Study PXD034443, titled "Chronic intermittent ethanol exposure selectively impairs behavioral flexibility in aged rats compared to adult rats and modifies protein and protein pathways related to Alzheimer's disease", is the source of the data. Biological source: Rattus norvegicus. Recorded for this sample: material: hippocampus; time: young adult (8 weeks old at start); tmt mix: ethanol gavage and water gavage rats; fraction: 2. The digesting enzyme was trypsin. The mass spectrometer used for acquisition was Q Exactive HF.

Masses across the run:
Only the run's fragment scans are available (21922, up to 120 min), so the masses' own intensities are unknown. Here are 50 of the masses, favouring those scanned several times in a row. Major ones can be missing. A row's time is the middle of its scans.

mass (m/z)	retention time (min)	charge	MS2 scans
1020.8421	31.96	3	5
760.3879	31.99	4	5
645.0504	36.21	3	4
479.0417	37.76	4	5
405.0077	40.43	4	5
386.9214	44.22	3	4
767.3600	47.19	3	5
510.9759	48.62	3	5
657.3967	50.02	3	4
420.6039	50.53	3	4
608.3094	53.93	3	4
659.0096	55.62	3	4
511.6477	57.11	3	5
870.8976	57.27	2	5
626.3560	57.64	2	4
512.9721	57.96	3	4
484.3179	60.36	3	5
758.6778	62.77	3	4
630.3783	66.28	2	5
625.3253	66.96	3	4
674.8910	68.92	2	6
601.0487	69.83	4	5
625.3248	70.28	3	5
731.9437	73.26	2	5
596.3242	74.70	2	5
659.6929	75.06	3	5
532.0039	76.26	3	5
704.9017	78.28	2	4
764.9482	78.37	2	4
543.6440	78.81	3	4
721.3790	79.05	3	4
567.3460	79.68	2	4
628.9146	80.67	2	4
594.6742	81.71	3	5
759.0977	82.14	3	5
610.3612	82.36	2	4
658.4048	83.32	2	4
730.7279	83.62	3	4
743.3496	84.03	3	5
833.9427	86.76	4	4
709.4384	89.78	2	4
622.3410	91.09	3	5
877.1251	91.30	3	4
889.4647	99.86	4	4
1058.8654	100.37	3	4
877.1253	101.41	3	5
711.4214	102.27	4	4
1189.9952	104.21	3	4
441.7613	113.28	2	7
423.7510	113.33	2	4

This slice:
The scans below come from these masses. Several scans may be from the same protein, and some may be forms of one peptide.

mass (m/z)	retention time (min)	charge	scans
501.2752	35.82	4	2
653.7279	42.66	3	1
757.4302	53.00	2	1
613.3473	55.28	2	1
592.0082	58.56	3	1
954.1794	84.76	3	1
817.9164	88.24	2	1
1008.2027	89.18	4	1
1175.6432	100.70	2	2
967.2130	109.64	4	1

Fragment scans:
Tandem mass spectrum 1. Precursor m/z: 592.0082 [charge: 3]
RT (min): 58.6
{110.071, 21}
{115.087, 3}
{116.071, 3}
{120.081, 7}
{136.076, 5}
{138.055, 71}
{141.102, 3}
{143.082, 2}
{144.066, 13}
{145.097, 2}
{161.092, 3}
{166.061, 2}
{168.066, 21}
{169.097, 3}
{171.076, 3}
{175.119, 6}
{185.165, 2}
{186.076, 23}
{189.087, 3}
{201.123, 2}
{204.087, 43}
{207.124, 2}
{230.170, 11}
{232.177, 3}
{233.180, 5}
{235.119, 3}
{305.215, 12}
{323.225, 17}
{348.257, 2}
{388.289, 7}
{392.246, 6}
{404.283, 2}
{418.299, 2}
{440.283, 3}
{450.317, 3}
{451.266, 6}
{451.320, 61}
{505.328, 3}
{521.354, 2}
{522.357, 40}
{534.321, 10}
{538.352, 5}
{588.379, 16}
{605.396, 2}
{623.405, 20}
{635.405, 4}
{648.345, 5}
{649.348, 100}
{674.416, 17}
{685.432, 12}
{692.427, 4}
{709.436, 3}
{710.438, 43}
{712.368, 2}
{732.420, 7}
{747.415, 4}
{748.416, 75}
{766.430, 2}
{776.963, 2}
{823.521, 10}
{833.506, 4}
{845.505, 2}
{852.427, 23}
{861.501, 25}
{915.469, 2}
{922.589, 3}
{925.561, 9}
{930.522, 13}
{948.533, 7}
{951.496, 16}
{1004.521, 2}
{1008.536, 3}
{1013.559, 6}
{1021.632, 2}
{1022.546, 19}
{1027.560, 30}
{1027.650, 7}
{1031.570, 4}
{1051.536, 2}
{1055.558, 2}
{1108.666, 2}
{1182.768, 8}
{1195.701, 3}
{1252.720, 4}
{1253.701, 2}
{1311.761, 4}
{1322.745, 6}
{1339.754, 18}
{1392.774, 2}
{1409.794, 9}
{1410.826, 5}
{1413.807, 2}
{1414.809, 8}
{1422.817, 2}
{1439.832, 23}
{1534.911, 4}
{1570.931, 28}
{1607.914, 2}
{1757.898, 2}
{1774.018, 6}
Explained peaks:
451.320 → y1 +K[+304.2071]
522.357 → y2 +A
623.405 → y3 +T
710.438 → y4 +S
823.521 → y5 +I
922.589 → y6 +V
392.246 → b1 +[+304.2071]-S
534.321 → b3 +AA
649.348 → b4 +D
748.416 → b5 +V
861.501 → b6 +I
948.533 → b7 +S
505.328 → y2-NH3
605.396 → y3-H2O
692.427 → y4-H2O
930.522 → b7-H2O
1031.570 → b8-H2O
833.506 → a6
138.055 → ox HexNAc fragment
144.066 → ox HexNAc fragment
168.066 → ox HexNAc-2H2O
186.076 → ox HexNAc-H2O
204.087 → ox HexNAc
1570.931 → Y0
1774.018 → Y1
115.087 → int. AA-CO
143.082 → int. AA
161.092 → int. ST-CO
171.076 → int. ST-H2O
189.087 → int. ST
201.123 → int. IS
305.215 → intact tag
Proposed peptides:
* [+304.2071]-SAADVISTAK[+304.2071] and O-linked sugar of composition HexNAc1 (+203.079 Da), position not fixed by the fragments [very likely, 90%]
Source protein: Ankyrin 3 (Ank3, A0ABK0M8U1)

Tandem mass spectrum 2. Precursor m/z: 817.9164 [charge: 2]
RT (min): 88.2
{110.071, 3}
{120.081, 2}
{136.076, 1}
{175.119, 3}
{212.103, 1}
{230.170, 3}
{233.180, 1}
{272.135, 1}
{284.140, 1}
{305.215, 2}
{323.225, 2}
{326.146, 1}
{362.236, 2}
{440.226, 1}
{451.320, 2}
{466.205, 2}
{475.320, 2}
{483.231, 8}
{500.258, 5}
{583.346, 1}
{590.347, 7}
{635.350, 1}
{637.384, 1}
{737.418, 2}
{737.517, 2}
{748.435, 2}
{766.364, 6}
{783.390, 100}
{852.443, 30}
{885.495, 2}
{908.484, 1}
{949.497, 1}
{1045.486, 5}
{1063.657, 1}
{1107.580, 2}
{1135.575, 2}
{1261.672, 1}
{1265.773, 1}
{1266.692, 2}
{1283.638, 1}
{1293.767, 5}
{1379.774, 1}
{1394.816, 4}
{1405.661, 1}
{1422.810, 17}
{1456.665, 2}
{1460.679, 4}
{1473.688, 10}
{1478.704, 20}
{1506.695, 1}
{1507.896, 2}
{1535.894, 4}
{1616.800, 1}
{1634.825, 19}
Explained peaks:
175.119 → y1 +R
500.258 → y4 +PNN
783.390 → y6 +PW
1045.486 → y8 +FD
362.236 → b1 +[+304.2071]-G
475.320 → b2 +L
590.347 → b3 +D
737.418 → b4 +F
852.443 → b5 +D
949.497 → b6 +P
1135.575 → b7 +W
272.135 → y2-NH3
483.231 → y4-NH3
766.364 → y6-NH3
1107.580 → a7
1634.825 → parent
212.103 → int. PN
284.140 → int. PW
326.146 → int. PNN
120.081 → Imm-F
305.215 → intact tag
Proposed peptides:
* [+304.2071]-GLDFDPWPNNR [near certain, 99%]
Source protein: Ankyrin 3 (Ank3, A0ABK0M8U1)

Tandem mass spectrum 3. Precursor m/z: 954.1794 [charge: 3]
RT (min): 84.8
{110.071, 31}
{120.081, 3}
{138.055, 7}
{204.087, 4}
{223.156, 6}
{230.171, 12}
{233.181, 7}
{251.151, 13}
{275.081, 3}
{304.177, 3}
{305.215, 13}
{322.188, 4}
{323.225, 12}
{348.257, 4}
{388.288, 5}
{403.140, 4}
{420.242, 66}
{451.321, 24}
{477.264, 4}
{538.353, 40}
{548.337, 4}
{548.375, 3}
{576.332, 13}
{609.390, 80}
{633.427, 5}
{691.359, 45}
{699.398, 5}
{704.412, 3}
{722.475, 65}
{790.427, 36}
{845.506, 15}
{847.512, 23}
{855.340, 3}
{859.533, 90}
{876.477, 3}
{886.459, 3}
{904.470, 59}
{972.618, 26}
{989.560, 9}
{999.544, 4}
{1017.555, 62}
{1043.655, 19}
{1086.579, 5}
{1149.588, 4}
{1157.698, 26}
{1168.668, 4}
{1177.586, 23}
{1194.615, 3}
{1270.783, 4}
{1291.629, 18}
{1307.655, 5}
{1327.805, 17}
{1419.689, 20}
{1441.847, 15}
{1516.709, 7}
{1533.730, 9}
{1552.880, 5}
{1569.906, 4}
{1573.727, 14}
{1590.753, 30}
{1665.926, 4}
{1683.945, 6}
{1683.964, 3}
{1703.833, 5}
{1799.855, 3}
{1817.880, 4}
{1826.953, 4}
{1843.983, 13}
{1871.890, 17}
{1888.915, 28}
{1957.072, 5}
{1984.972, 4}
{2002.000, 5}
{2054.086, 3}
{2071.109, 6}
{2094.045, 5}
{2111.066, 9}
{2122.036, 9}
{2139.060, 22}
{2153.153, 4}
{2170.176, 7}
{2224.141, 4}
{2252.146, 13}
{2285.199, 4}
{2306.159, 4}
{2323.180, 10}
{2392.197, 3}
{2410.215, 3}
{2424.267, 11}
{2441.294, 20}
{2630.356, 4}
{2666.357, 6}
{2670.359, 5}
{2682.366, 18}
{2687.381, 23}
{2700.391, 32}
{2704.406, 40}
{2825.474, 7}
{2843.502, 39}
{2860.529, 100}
Explained peaks:
451.321 → y1 +K[+304.2071]
538.353 → y2 +S
609.390 → y3 +A
722.475 → y4 +L
859.533 → y5 +H
972.618 → y6 +L
1043.655 → y7 +A
1157.698 → y8 +N
1270.783 → y9 +L
1327.805 → y10 +G
1441.847 → y11 +N
1569.906 → y12 +Q
1683.945 → y13 +N
1843.983 → y14 +C[+57.0215]
1957.072 → y15 +I
2071.109 → y16 +N
2170.176 → y17 +V
2285.199 → y18 +D
2441.294 → y20 +GV
420.242 → b1 +[+304.2071]-N[+0.9840]
477.264 → b2 +G
576.332 → b3 +V
691.359 → b4 +D
790.427 → b5 +V
904.470 → b6 +N
1017.555 → b7 +I
1177.586 → b8 +C[+57.0215]
1291.629 → b9 +N
1419.689 → b10 +Q
1533.730 → b11 +N
1590.753 → b12 +G
1703.833 → b13 +L
1817.880 → b14 +N
1888.915 → b15 +A
2002.000 → b16 +L
2139.060 → b17 +H
2252.146 → b18 +L
2323.180 → b19 +A
2410.215 → b20 +S
1552.880 → y12-NH3
1665.926 → y13-H2O
1826.953 → y14-NH3
2054.086 → y16-NH3
2153.153 → y17-NH3
2424.267 → y20-NH3
886.459 → b6-H2O
999.544 → b7-H2O
1516.709 → b11-NH3
1573.727 → b12-NH3
1799.855 → b14-H2O
1871.890 → b15-NH3
1984.972 → b16-NH3
2122.036 → b17-NH3
2306.159 → b19-NH3
2392.197 → b20-H2O
548.337 → a3
876.477 → a6
989.560 → a7
1149.588 → a8
2111.066 → a17
2224.141 → a18
2860.529 → parent
223.156 → int. LH-CO
251.151 → int. LH
275.081 → int. C[+57.0215]N
322.188 → int. ALH
403.140 → int. C[+57.0215]NQ
110.071 → Imm-H
305.215 → intact tag
Proposed peptides:
* [+304.2071]-N[+0.9840]GVDVNIC[+57.0215]NQNGLNALHLASK[+304.2071] [near certain, 99%]
Source protein: Ankyrin 3 (Ank3, A0ABK0M8U1)

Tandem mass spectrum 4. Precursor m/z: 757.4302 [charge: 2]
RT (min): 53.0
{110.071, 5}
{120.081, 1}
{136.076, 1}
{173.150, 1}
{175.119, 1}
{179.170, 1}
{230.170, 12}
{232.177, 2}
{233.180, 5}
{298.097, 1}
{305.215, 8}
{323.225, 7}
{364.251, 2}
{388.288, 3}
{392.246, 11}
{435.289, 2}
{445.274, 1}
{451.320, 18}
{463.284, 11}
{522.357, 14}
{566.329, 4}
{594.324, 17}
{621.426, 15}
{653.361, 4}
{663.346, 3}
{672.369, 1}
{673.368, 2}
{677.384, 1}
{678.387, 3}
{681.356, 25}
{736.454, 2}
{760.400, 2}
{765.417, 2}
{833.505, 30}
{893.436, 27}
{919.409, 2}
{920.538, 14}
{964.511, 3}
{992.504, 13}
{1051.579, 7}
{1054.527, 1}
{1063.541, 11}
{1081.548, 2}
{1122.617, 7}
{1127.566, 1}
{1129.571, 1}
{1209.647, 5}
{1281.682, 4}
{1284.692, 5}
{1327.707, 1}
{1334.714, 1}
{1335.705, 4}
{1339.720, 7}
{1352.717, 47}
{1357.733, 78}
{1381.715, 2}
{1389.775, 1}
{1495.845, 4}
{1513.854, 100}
Explained peaks:
451.320 → y1 +K[+304.2071]
522.357 → y2 +A
621.426 → y3 +V
736.454 → y4 +D
833.505 → y5 +P
920.538 → y6 +S
1051.579 → y7 +M
1122.617 → y8 +A
392.246 → b1 +[+304.2071]-S
463.284 → b2 +A
594.324 → b3 +M
681.356 → b4 +S
893.436 → b6 +PD
992.504 → b7 +V
1063.541 → b8 +A
445.274 → b2-H2O
663.346 → b4-H2O
760.400 → b5-H2O
364.251 → a1
435.289 → a2
566.329 → a3
653.361 → a4
964.511 → a7
1513.854 → parent
305.215 → intact tag
Proposed peptides:
* [+304.2071]-SAMSPDVAK[+304.2071] [near certain, 99%]
Source protein: Ankyrin 3 (Ank3, A0ABK0M8U1)

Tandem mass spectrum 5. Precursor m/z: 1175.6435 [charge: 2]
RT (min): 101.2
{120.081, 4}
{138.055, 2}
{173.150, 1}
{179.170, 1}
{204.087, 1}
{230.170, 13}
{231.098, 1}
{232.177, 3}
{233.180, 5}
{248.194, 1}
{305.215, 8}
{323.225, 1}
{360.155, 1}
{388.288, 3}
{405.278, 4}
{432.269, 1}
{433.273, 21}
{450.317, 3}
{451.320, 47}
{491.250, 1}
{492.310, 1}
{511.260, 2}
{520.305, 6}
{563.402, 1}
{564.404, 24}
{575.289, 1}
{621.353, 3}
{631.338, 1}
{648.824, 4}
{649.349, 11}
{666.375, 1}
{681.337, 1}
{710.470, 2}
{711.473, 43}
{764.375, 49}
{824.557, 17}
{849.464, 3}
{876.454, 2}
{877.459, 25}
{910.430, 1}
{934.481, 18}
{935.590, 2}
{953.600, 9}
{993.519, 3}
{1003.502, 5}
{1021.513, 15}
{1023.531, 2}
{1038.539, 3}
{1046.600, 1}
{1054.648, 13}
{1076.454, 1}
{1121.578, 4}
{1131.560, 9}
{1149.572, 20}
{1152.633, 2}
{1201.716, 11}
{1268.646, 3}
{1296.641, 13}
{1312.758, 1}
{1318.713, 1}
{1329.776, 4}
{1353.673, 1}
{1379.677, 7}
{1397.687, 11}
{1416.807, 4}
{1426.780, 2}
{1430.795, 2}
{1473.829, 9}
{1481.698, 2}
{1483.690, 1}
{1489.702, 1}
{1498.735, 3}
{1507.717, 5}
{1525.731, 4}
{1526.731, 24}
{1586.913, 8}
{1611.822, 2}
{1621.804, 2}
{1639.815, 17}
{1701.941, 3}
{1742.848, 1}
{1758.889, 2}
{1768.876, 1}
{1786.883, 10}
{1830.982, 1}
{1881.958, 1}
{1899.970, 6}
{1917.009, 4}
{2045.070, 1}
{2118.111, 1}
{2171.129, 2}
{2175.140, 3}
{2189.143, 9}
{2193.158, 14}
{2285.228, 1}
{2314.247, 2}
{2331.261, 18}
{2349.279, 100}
Explained peaks:
451.320 → y1 +K[+304.2071]
564.404 → y2 +I
711.473 → y3 +F
824.557 → y4 +I
953.600 → y5 +E
1054.648 → y6 +T
1201.716 → y7 +F
1329.776 → y8 +Q
1416.807 → y9 +S
1473.829 → y10 +G
1586.913 → y11 +L
1701.941 → y12 +D
1830.982 → y13 +E
433.273 → b1 +[+304.2071]-Q
520.305 → b2 +S
649.349 → b3 +E
764.375 → b4 +D
877.459 → b5 +L
934.481 → b6 +G
1021.513 → b7 +S
1149.572 → b8 +Q
1296.641 → b9 +F
1397.687 → b10 +T
1526.731 → b11 +E
1639.815 → b12 +I
1786.883 → b13 +F
1899.970 → b14 +I
935.590 → y5-H2O
1312.758 → y8-NH3
631.338 → b3-H2O
1003.502 → b7-H2O
1131.560 → b8-H2O
1379.677 → b10-H2O
1621.804 → b12-H2O
1768.876 → b13-H2O
1881.958 → b14-H2O
405.278 → a1
492.310 → a2
621.353 → a3
849.464 → a5
993.519 → a7
1121.578 → a8
1268.646 → a9
1498.735 → a11
1611.822 → a12
1758.889 → a13
231.098 → int. TE
491.250 → int. FTEI
120.081 → Imm-F
305.215 → intact tag
Proposed peptides:
* [+304.2071]-QSEDLGSQFTEIFIK[+304.2071] [near certain, 99%]
Source protein: General vesicular transport factor p115 (Uso1, P41542)

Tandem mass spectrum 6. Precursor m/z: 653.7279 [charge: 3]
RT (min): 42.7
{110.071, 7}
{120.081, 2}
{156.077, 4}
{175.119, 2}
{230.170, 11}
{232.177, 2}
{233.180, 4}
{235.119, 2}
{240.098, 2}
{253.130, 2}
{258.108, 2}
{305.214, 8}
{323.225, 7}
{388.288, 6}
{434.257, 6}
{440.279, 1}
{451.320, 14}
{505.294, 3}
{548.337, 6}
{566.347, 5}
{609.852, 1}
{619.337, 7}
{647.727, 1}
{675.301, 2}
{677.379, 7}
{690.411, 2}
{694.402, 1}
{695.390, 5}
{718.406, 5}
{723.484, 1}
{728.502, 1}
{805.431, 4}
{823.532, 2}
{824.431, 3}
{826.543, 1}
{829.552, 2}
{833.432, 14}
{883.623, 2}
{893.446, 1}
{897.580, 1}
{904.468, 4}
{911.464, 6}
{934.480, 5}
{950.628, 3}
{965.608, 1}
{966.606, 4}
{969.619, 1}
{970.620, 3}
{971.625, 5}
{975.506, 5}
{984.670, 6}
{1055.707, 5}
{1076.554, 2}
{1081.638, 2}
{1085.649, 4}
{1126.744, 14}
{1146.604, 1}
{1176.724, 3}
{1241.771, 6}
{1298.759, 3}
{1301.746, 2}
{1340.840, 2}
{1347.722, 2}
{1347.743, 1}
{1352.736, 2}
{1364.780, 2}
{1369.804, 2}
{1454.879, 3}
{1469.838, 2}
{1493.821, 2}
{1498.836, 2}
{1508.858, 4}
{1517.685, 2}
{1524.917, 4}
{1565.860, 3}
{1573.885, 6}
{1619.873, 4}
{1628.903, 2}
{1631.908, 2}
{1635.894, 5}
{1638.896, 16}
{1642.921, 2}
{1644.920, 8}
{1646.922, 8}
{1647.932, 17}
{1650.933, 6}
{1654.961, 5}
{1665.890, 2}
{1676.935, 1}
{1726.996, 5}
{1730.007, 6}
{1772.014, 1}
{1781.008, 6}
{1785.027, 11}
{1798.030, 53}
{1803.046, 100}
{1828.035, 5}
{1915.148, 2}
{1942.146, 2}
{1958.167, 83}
Explained peaks:
451.320 → y1 +K[+304.2071]
883.623 → y2 +K[+304.2071]
984.670 → y3 +T
1055.707 → y4 +A
1126.744 → y5 +A
1241.771 → y6 +D
1340.840 → y7 +V
1454.879 → y8 +N
434.257 → b1 +[+304.2071]-E
505.294 → b2 +A
619.337 → b3 +N
718.406 → b4 +V
833.432 → b5 +D
904.468 → b6 +A
975.506 → b7 +A
1076.554 → b8 +T
1508.858 → b9 +K[+304.2071]
690.411 → a4
647.727 → parent-H2O+++
305.214 → intact tag
Proposed peptides:
* [+304.2071]-EANVDAATK[+304.2071]K[+304.2071] [near certain, 99%]
Source protein: Ankyrin 3 (Ank3, A0ABK0M8U1)

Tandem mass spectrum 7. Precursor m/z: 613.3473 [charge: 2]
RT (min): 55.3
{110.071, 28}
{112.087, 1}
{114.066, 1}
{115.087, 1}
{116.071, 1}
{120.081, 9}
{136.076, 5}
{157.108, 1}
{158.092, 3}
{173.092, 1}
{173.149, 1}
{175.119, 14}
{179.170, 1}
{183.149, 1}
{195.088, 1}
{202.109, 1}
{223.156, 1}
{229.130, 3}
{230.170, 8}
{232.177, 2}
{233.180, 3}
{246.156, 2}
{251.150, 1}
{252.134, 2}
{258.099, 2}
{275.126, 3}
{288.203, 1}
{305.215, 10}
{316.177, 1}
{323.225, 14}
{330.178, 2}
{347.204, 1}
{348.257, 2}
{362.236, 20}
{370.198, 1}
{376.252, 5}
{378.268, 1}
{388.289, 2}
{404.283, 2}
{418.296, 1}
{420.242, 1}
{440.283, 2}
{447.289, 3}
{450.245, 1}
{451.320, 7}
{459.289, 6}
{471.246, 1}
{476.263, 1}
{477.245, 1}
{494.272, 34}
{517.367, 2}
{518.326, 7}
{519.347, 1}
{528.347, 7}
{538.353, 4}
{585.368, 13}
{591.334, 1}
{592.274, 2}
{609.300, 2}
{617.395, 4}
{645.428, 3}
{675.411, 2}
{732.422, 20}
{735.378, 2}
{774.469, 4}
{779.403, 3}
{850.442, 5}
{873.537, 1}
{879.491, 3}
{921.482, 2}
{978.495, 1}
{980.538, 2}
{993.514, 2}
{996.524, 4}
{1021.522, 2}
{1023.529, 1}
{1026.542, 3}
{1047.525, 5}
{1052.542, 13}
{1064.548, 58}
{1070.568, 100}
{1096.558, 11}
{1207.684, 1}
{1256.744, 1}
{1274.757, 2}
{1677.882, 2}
Explained peaks:
175.119 → y1 +R
246.156 → y2 +A
347.204 → y3 +T
494.272 → y4 +F
609.300 → y5 +D
779.403 → y7 +AV
850.442 → y8 +A
376.252 → b1 +[+304.2071]-A
447.289 → b2 +A
518.326 → b3 +A
617.395 → b4 +V
732.422 → b5 +D
879.491 → b6 +F
980.538 → b7 +T
157.108 → y1-H2O
158.092 → y1-NH3
229.130 → y2-NH3
330.178 → y3-NH3
476.263 → y4-H2O
477.245 → y4-NH3
592.274 → y5-NH3
348.257 → a1
112.087 → Imm-R-NH3
120.081 → Imm-F
305.215 → intact tag
Proposed peptides:
* [+304.2071]-AAAVDFTAR [near certain, 99%]
Source protein: Ankyrin 3 (Ank3, A0ABK0M8U1)

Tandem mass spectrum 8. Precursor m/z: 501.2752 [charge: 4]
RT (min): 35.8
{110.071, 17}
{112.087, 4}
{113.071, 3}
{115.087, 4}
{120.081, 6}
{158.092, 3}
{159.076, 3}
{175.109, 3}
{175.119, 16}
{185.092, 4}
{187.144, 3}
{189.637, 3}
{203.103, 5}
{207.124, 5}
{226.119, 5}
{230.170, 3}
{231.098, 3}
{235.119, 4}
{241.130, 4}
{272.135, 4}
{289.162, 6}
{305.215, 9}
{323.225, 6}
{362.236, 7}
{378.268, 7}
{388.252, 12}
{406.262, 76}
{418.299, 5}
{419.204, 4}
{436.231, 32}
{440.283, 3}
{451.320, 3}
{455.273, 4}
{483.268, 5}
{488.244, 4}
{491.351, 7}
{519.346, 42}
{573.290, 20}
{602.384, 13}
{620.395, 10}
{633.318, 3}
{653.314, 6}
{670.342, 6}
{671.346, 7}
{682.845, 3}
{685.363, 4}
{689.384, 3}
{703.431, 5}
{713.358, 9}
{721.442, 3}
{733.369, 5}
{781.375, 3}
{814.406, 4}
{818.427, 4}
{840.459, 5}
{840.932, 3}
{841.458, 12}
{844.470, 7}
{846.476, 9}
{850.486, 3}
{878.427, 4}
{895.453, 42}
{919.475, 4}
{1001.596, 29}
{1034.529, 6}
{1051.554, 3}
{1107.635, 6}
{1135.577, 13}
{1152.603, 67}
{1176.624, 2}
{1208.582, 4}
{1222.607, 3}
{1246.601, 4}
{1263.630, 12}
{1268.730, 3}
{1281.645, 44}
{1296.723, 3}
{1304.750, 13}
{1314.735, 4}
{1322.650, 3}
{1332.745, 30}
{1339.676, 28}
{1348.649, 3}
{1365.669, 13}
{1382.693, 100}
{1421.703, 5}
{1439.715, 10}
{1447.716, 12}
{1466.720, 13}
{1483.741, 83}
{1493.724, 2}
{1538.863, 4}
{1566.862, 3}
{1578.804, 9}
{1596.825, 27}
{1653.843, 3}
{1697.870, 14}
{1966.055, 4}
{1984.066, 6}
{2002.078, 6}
Explained peaks:
175.119 → y1 +R
289.162 → y2 +N
436.231 → y3 +F
573.290 → y4 +H
670.342 → y5 +P
895.453 → y7 +PQ
1051.554 → y8 +R
1152.603 → y9 +T
1281.645 → y10 +E
1382.693 → y11 +T
1483.741 → y12 +T
1596.825 → y13 +L
406.262 → b1 +[+304.2071]-T
519.346 → b2 +L
620.395 → b3 +T
721.442 → b4 +T
850.486 → b5 +E
1107.635 → b7 +TR
1332.745 → b9 +PQ
1566.862 → b11 +PH
158.092 → y1-NH3
272.135 → y2-NH3
419.204 → y3-NH3
653.314 → y5-NH3
781.375 → y6-NH3
878.427 → y7-NH3
1034.529 → y8-NH3
1135.577 → y9-NH3
1263.630 → y10-H2O
1365.669 → y11-NH3
682.845 → y11-H2O++
1466.720 → y12-NH3
733.369 → y12-H2O++
1578.804 → y13-H2O
602.384 → b3-H2O
703.431 → b4-H2O
1314.735 → b9-H2O
378.268 → a1
491.351 → a2
1304.750 → a9
1538.863 → a11
2002.078 → parent
175.109 → int. TT-CO
185.092 → int. TT-H2O
203.103 → int. TT
207.124 → int. PH-CO
226.119 → int. PQ
231.098 → int. TE
235.119 → int. PH
483.268 → int. TRPQ
488.244 → int. TETR
110.071 → Imm-H
112.087 → Imm-R-NH3
120.081 → Imm-F
305.215 → intact tag
Proposed peptides:
* [+304.2071]-TLTTETRPQPHFNR [near certain, 99%]
Source protein: Ankyrin 3 (Ank3, A0ABK0M8U1)

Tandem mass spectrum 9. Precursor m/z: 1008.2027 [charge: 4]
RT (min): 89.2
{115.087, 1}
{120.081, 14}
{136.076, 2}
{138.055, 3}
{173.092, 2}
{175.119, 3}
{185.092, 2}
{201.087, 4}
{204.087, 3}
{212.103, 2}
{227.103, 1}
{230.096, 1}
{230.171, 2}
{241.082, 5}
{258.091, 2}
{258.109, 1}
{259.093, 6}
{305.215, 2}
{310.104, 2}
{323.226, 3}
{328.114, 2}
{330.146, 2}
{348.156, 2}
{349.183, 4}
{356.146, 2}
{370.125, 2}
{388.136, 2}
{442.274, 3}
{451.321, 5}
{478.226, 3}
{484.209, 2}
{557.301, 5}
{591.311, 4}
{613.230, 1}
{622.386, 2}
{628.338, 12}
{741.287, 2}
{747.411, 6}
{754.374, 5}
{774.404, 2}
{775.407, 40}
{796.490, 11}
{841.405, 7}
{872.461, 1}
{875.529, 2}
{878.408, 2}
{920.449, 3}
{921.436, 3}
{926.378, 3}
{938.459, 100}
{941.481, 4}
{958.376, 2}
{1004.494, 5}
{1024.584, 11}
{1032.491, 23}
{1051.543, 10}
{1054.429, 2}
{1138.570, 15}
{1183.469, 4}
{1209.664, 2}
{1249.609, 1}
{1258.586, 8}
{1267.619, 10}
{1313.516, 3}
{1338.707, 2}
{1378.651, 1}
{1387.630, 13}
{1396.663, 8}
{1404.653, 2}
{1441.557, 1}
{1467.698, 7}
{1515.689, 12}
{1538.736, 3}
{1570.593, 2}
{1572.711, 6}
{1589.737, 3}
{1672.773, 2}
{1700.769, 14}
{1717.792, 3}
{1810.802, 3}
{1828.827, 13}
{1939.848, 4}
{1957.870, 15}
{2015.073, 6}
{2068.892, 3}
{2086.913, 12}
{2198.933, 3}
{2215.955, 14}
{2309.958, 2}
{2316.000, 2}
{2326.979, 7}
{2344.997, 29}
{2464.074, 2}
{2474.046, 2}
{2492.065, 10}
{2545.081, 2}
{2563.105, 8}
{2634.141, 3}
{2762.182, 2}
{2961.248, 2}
Explained peaks:
175.119 → y1 +R
349.183 → y3 +SS
478.226 → y4 +E
591.311 → y5 +L
754.374 → y6 +Y
841.405 → y7 +S
938.459 → y8 +P
1051.543 → y9 +L
1138.570 → y10 +S
1267.619 → y11 +E
1396.663 → y12 +E
1467.698 → y13 +A
1538.736 → y14 +A
442.274 → b1 +[+304.2071]-H
557.301 → b2 +D
628.338 → b3 +A
775.407 → b4 +F
872.461 → b5 +P
1032.491 → b6 +C[+57.0215]
1258.586 → b8 +PE
1387.630 → b9 +E
1515.689 → b10 +Q
1572.711 → b11 +G
1700.769 → b12 +Q
1828.827 → b13 +Q
1957.870 → b14 +E
2086.913 → b15 +E
2215.955 → b16 +E
2344.997 → b17 +E
2492.065 → b18 +F
2563.105 → b19 +A
2634.141 → b20 +A
920.449 → y8-H2O
921.436 → y8-NH3
1249.609 → y11-H2O
1378.651 → y12-H2O
1810.802 → b13-H2O
1939.848 → b14-H2O
2068.892 → b15-H2O
2198.933 → b16-NH3
2326.979 → b17-H2O
2474.046 → b18-H2O
2545.081 → b19-H2O
2961.248 → b23-H2O
747.411 → a4
1004.494 → a6
1672.773 → a12
2464.074 → a18
173.092 → int. AE-CO
185.092 → int. PS
201.087 → int. AE
227.103 → int. PE
230.096 → int. PC[+57.0215]-CO
241.082 → int. EE-H2O
258.091 → int. PC[+57.0215]
258.109 → int. EQ
259.093 → int. EE
330.146 → int. EFA-H2O
348.156 → int. EFA
356.146 → int. PEE
370.125 → int. EEE-H2O
388.136 → int. EEE
613.230 → int. PC[+57.0215]PEE
741.287 → int. PC[+57.0215]PEEQ
120.081 → Imm-F
136.076 → Imm-Y
305.215 → intact tag
Proposed peptides:
* [+304.2071]-HDAFPC[+57.0215]PEEQGQQEEEEFAAEESLPSYLESSR [near certain, 99%]
Source protein: Ankyrin 3 (Ank3, A0ABK0M8U1)

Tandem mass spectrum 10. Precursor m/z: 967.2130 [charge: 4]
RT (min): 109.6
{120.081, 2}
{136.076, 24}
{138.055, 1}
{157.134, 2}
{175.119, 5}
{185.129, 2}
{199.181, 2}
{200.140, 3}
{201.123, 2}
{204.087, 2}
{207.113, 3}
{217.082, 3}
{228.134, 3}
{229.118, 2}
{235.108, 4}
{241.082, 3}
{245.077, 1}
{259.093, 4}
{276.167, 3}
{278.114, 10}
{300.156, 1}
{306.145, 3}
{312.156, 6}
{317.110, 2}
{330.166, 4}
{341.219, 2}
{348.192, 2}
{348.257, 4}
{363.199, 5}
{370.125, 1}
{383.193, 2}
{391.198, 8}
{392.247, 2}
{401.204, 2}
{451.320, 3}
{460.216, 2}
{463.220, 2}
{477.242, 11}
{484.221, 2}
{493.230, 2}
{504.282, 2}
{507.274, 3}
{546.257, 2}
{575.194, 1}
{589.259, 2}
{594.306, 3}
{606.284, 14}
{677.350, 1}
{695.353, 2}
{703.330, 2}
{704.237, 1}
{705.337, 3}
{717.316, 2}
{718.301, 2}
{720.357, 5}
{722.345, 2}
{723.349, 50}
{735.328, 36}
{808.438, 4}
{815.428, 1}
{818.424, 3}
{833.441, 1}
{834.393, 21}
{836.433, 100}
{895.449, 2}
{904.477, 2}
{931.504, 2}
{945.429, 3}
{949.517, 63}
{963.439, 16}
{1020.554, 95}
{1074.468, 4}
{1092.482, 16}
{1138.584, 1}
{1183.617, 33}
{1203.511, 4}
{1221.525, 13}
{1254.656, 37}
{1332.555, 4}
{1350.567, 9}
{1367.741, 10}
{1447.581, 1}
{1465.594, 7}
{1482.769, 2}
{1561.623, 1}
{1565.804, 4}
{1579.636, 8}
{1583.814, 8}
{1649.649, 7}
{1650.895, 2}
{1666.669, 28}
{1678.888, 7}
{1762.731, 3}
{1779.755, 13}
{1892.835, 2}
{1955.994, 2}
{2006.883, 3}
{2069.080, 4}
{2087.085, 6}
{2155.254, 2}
Explained peaks:
175.119 → y1 +R
276.167 → y2 +T
363.199 → y3 +S
477.242 → y4 +N
606.284 → y5 +E
735.328 → y6 +E
834.393 → y7 +V
963.439 → y8 +E
1092.482 → y9 +E
1221.525 → y10 +E
1350.567 → y11 +E
1465.594 → y12 +D
1579.636 → y13 +N
1666.669 → y14 +S
1779.755 → y15 +I
1892.835 → y16 +I
2006.883 → y17 +N
392.247 → b1 +[+304.2071]-S
507.274 → b2 +D
594.306 → b3 +S
723.349 → b4 +E
836.433 → b5 +I
949.517 → b6 +I
1020.554 → b7 +A
1183.617 → b8 +Y
1254.656 → b9 +A
1367.741 → b10 +L
1482.769 → b11 +D
1583.814 → b12 +T
2087.085 → b16
460.216 → y4-NH3
589.259 → y5-NH3
717.316 → y6-H2O
718.301 → y6-NH3
945.429 → y8-H2O
1074.468 → y9-H2O
1203.511 → y10-H2O
1332.555 → y11-H2O
1447.581 → y12-H2O
1561.623 → y13-H2O
1649.649 → y14-NH3
1762.731 → y15-NH3
705.337 → b4-H2O
818.424 → b5-H2O
931.504 → b6-H2O
1565.804 → b12-H2O
1678.888 → b13-H2O
1955.994 → b15-H2O
2069.080 → b16-H2O
695.353 → a4
808.438 → a5
157.134 → int. IA-CO
185.129 → int. IA
200.140 → int. NI-CO
201.123 → int. IS
207.113 → int. AY-CO
217.082 → int. SE
228.134 → int. NI
229.118 → int. LD
235.108 → int. AY
241.082 → int. EE-H2O
245.077 → int. DE
259.093 → int. EE
278.114 → int. YN
300.156 → int. ALD
306.145 → int. AYA
312.156 → int. SEI-H2O
317.110 → int. SND
330.166 → int. SEI
341.219 → int. NII
348.192 → int. IAY
391.198 → int. LYN
401.204 → int. ALDT
463.220 → int. YALD
493.230 → int. DTLY
504.282 → int. LYNI
136.076 → Imm-Y
Proposed peptides:
* [+304.2071]-SDSEIIAYALDTLYNIISNDEEEEVEENSTR [near certain, 99%]
Source protein: General vesicular transport factor p115 (Uso1, P41542)

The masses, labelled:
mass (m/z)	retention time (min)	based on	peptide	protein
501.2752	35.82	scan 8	[+304.2071]-TLTTETRPQPHFNR	Ank3
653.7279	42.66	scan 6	[+304.2071]-EANVDAATK[+304.2071]K[+304.2071]	Ank3
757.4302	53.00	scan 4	[+304.2071]-SAMSPDVAK[+304.2071]	Ank3
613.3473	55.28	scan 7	[+304.2071]-AAAVDFTAR	Ank3
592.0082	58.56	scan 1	[+304.2071]-SAADVISTAK[+304.2071] plus O-linked sugar of composition HexNAc1 (+203.079 Da), site not determined	Ank3
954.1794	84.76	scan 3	[+304.2071]-N[+0.9840]GVDVNIC[+57.0215]NQNGLNALHLASK[+304.2071]	Ank3
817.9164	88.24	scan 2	[+304.2071]-GLDFDPWPNNR	Ank3
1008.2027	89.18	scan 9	[+304.2071]-HDAFPC[+57.0215]PEEQGQQEEEEFAAEESLPSYLESSR	Ank3
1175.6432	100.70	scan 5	[+304.2071]-QSEDLGSQFTEIFIK[+304.2071]	Uso1
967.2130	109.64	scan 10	[+304.2071]-SDSEIIAYALDTLYNIISNDEEEEVEENSTR	Uso1

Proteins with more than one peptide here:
- Scans 1, 2, 3, 4, 6, 7, 8 and 9: 8 peptides of Ankyrin 3 (Ank3, A0ABK0M8U1). These scans cover residues 46-66, 80-89, 241-249, 1645-1654, 1820-1833, 2251-2259, 2334-2365 and 3477-3487 of its 4292 residues.
- Scans 5 and 10: 2 peptides of General vesicular transport factor p115 (Uso1, P41542). These scans cover residues 74-119 of its 959 residues.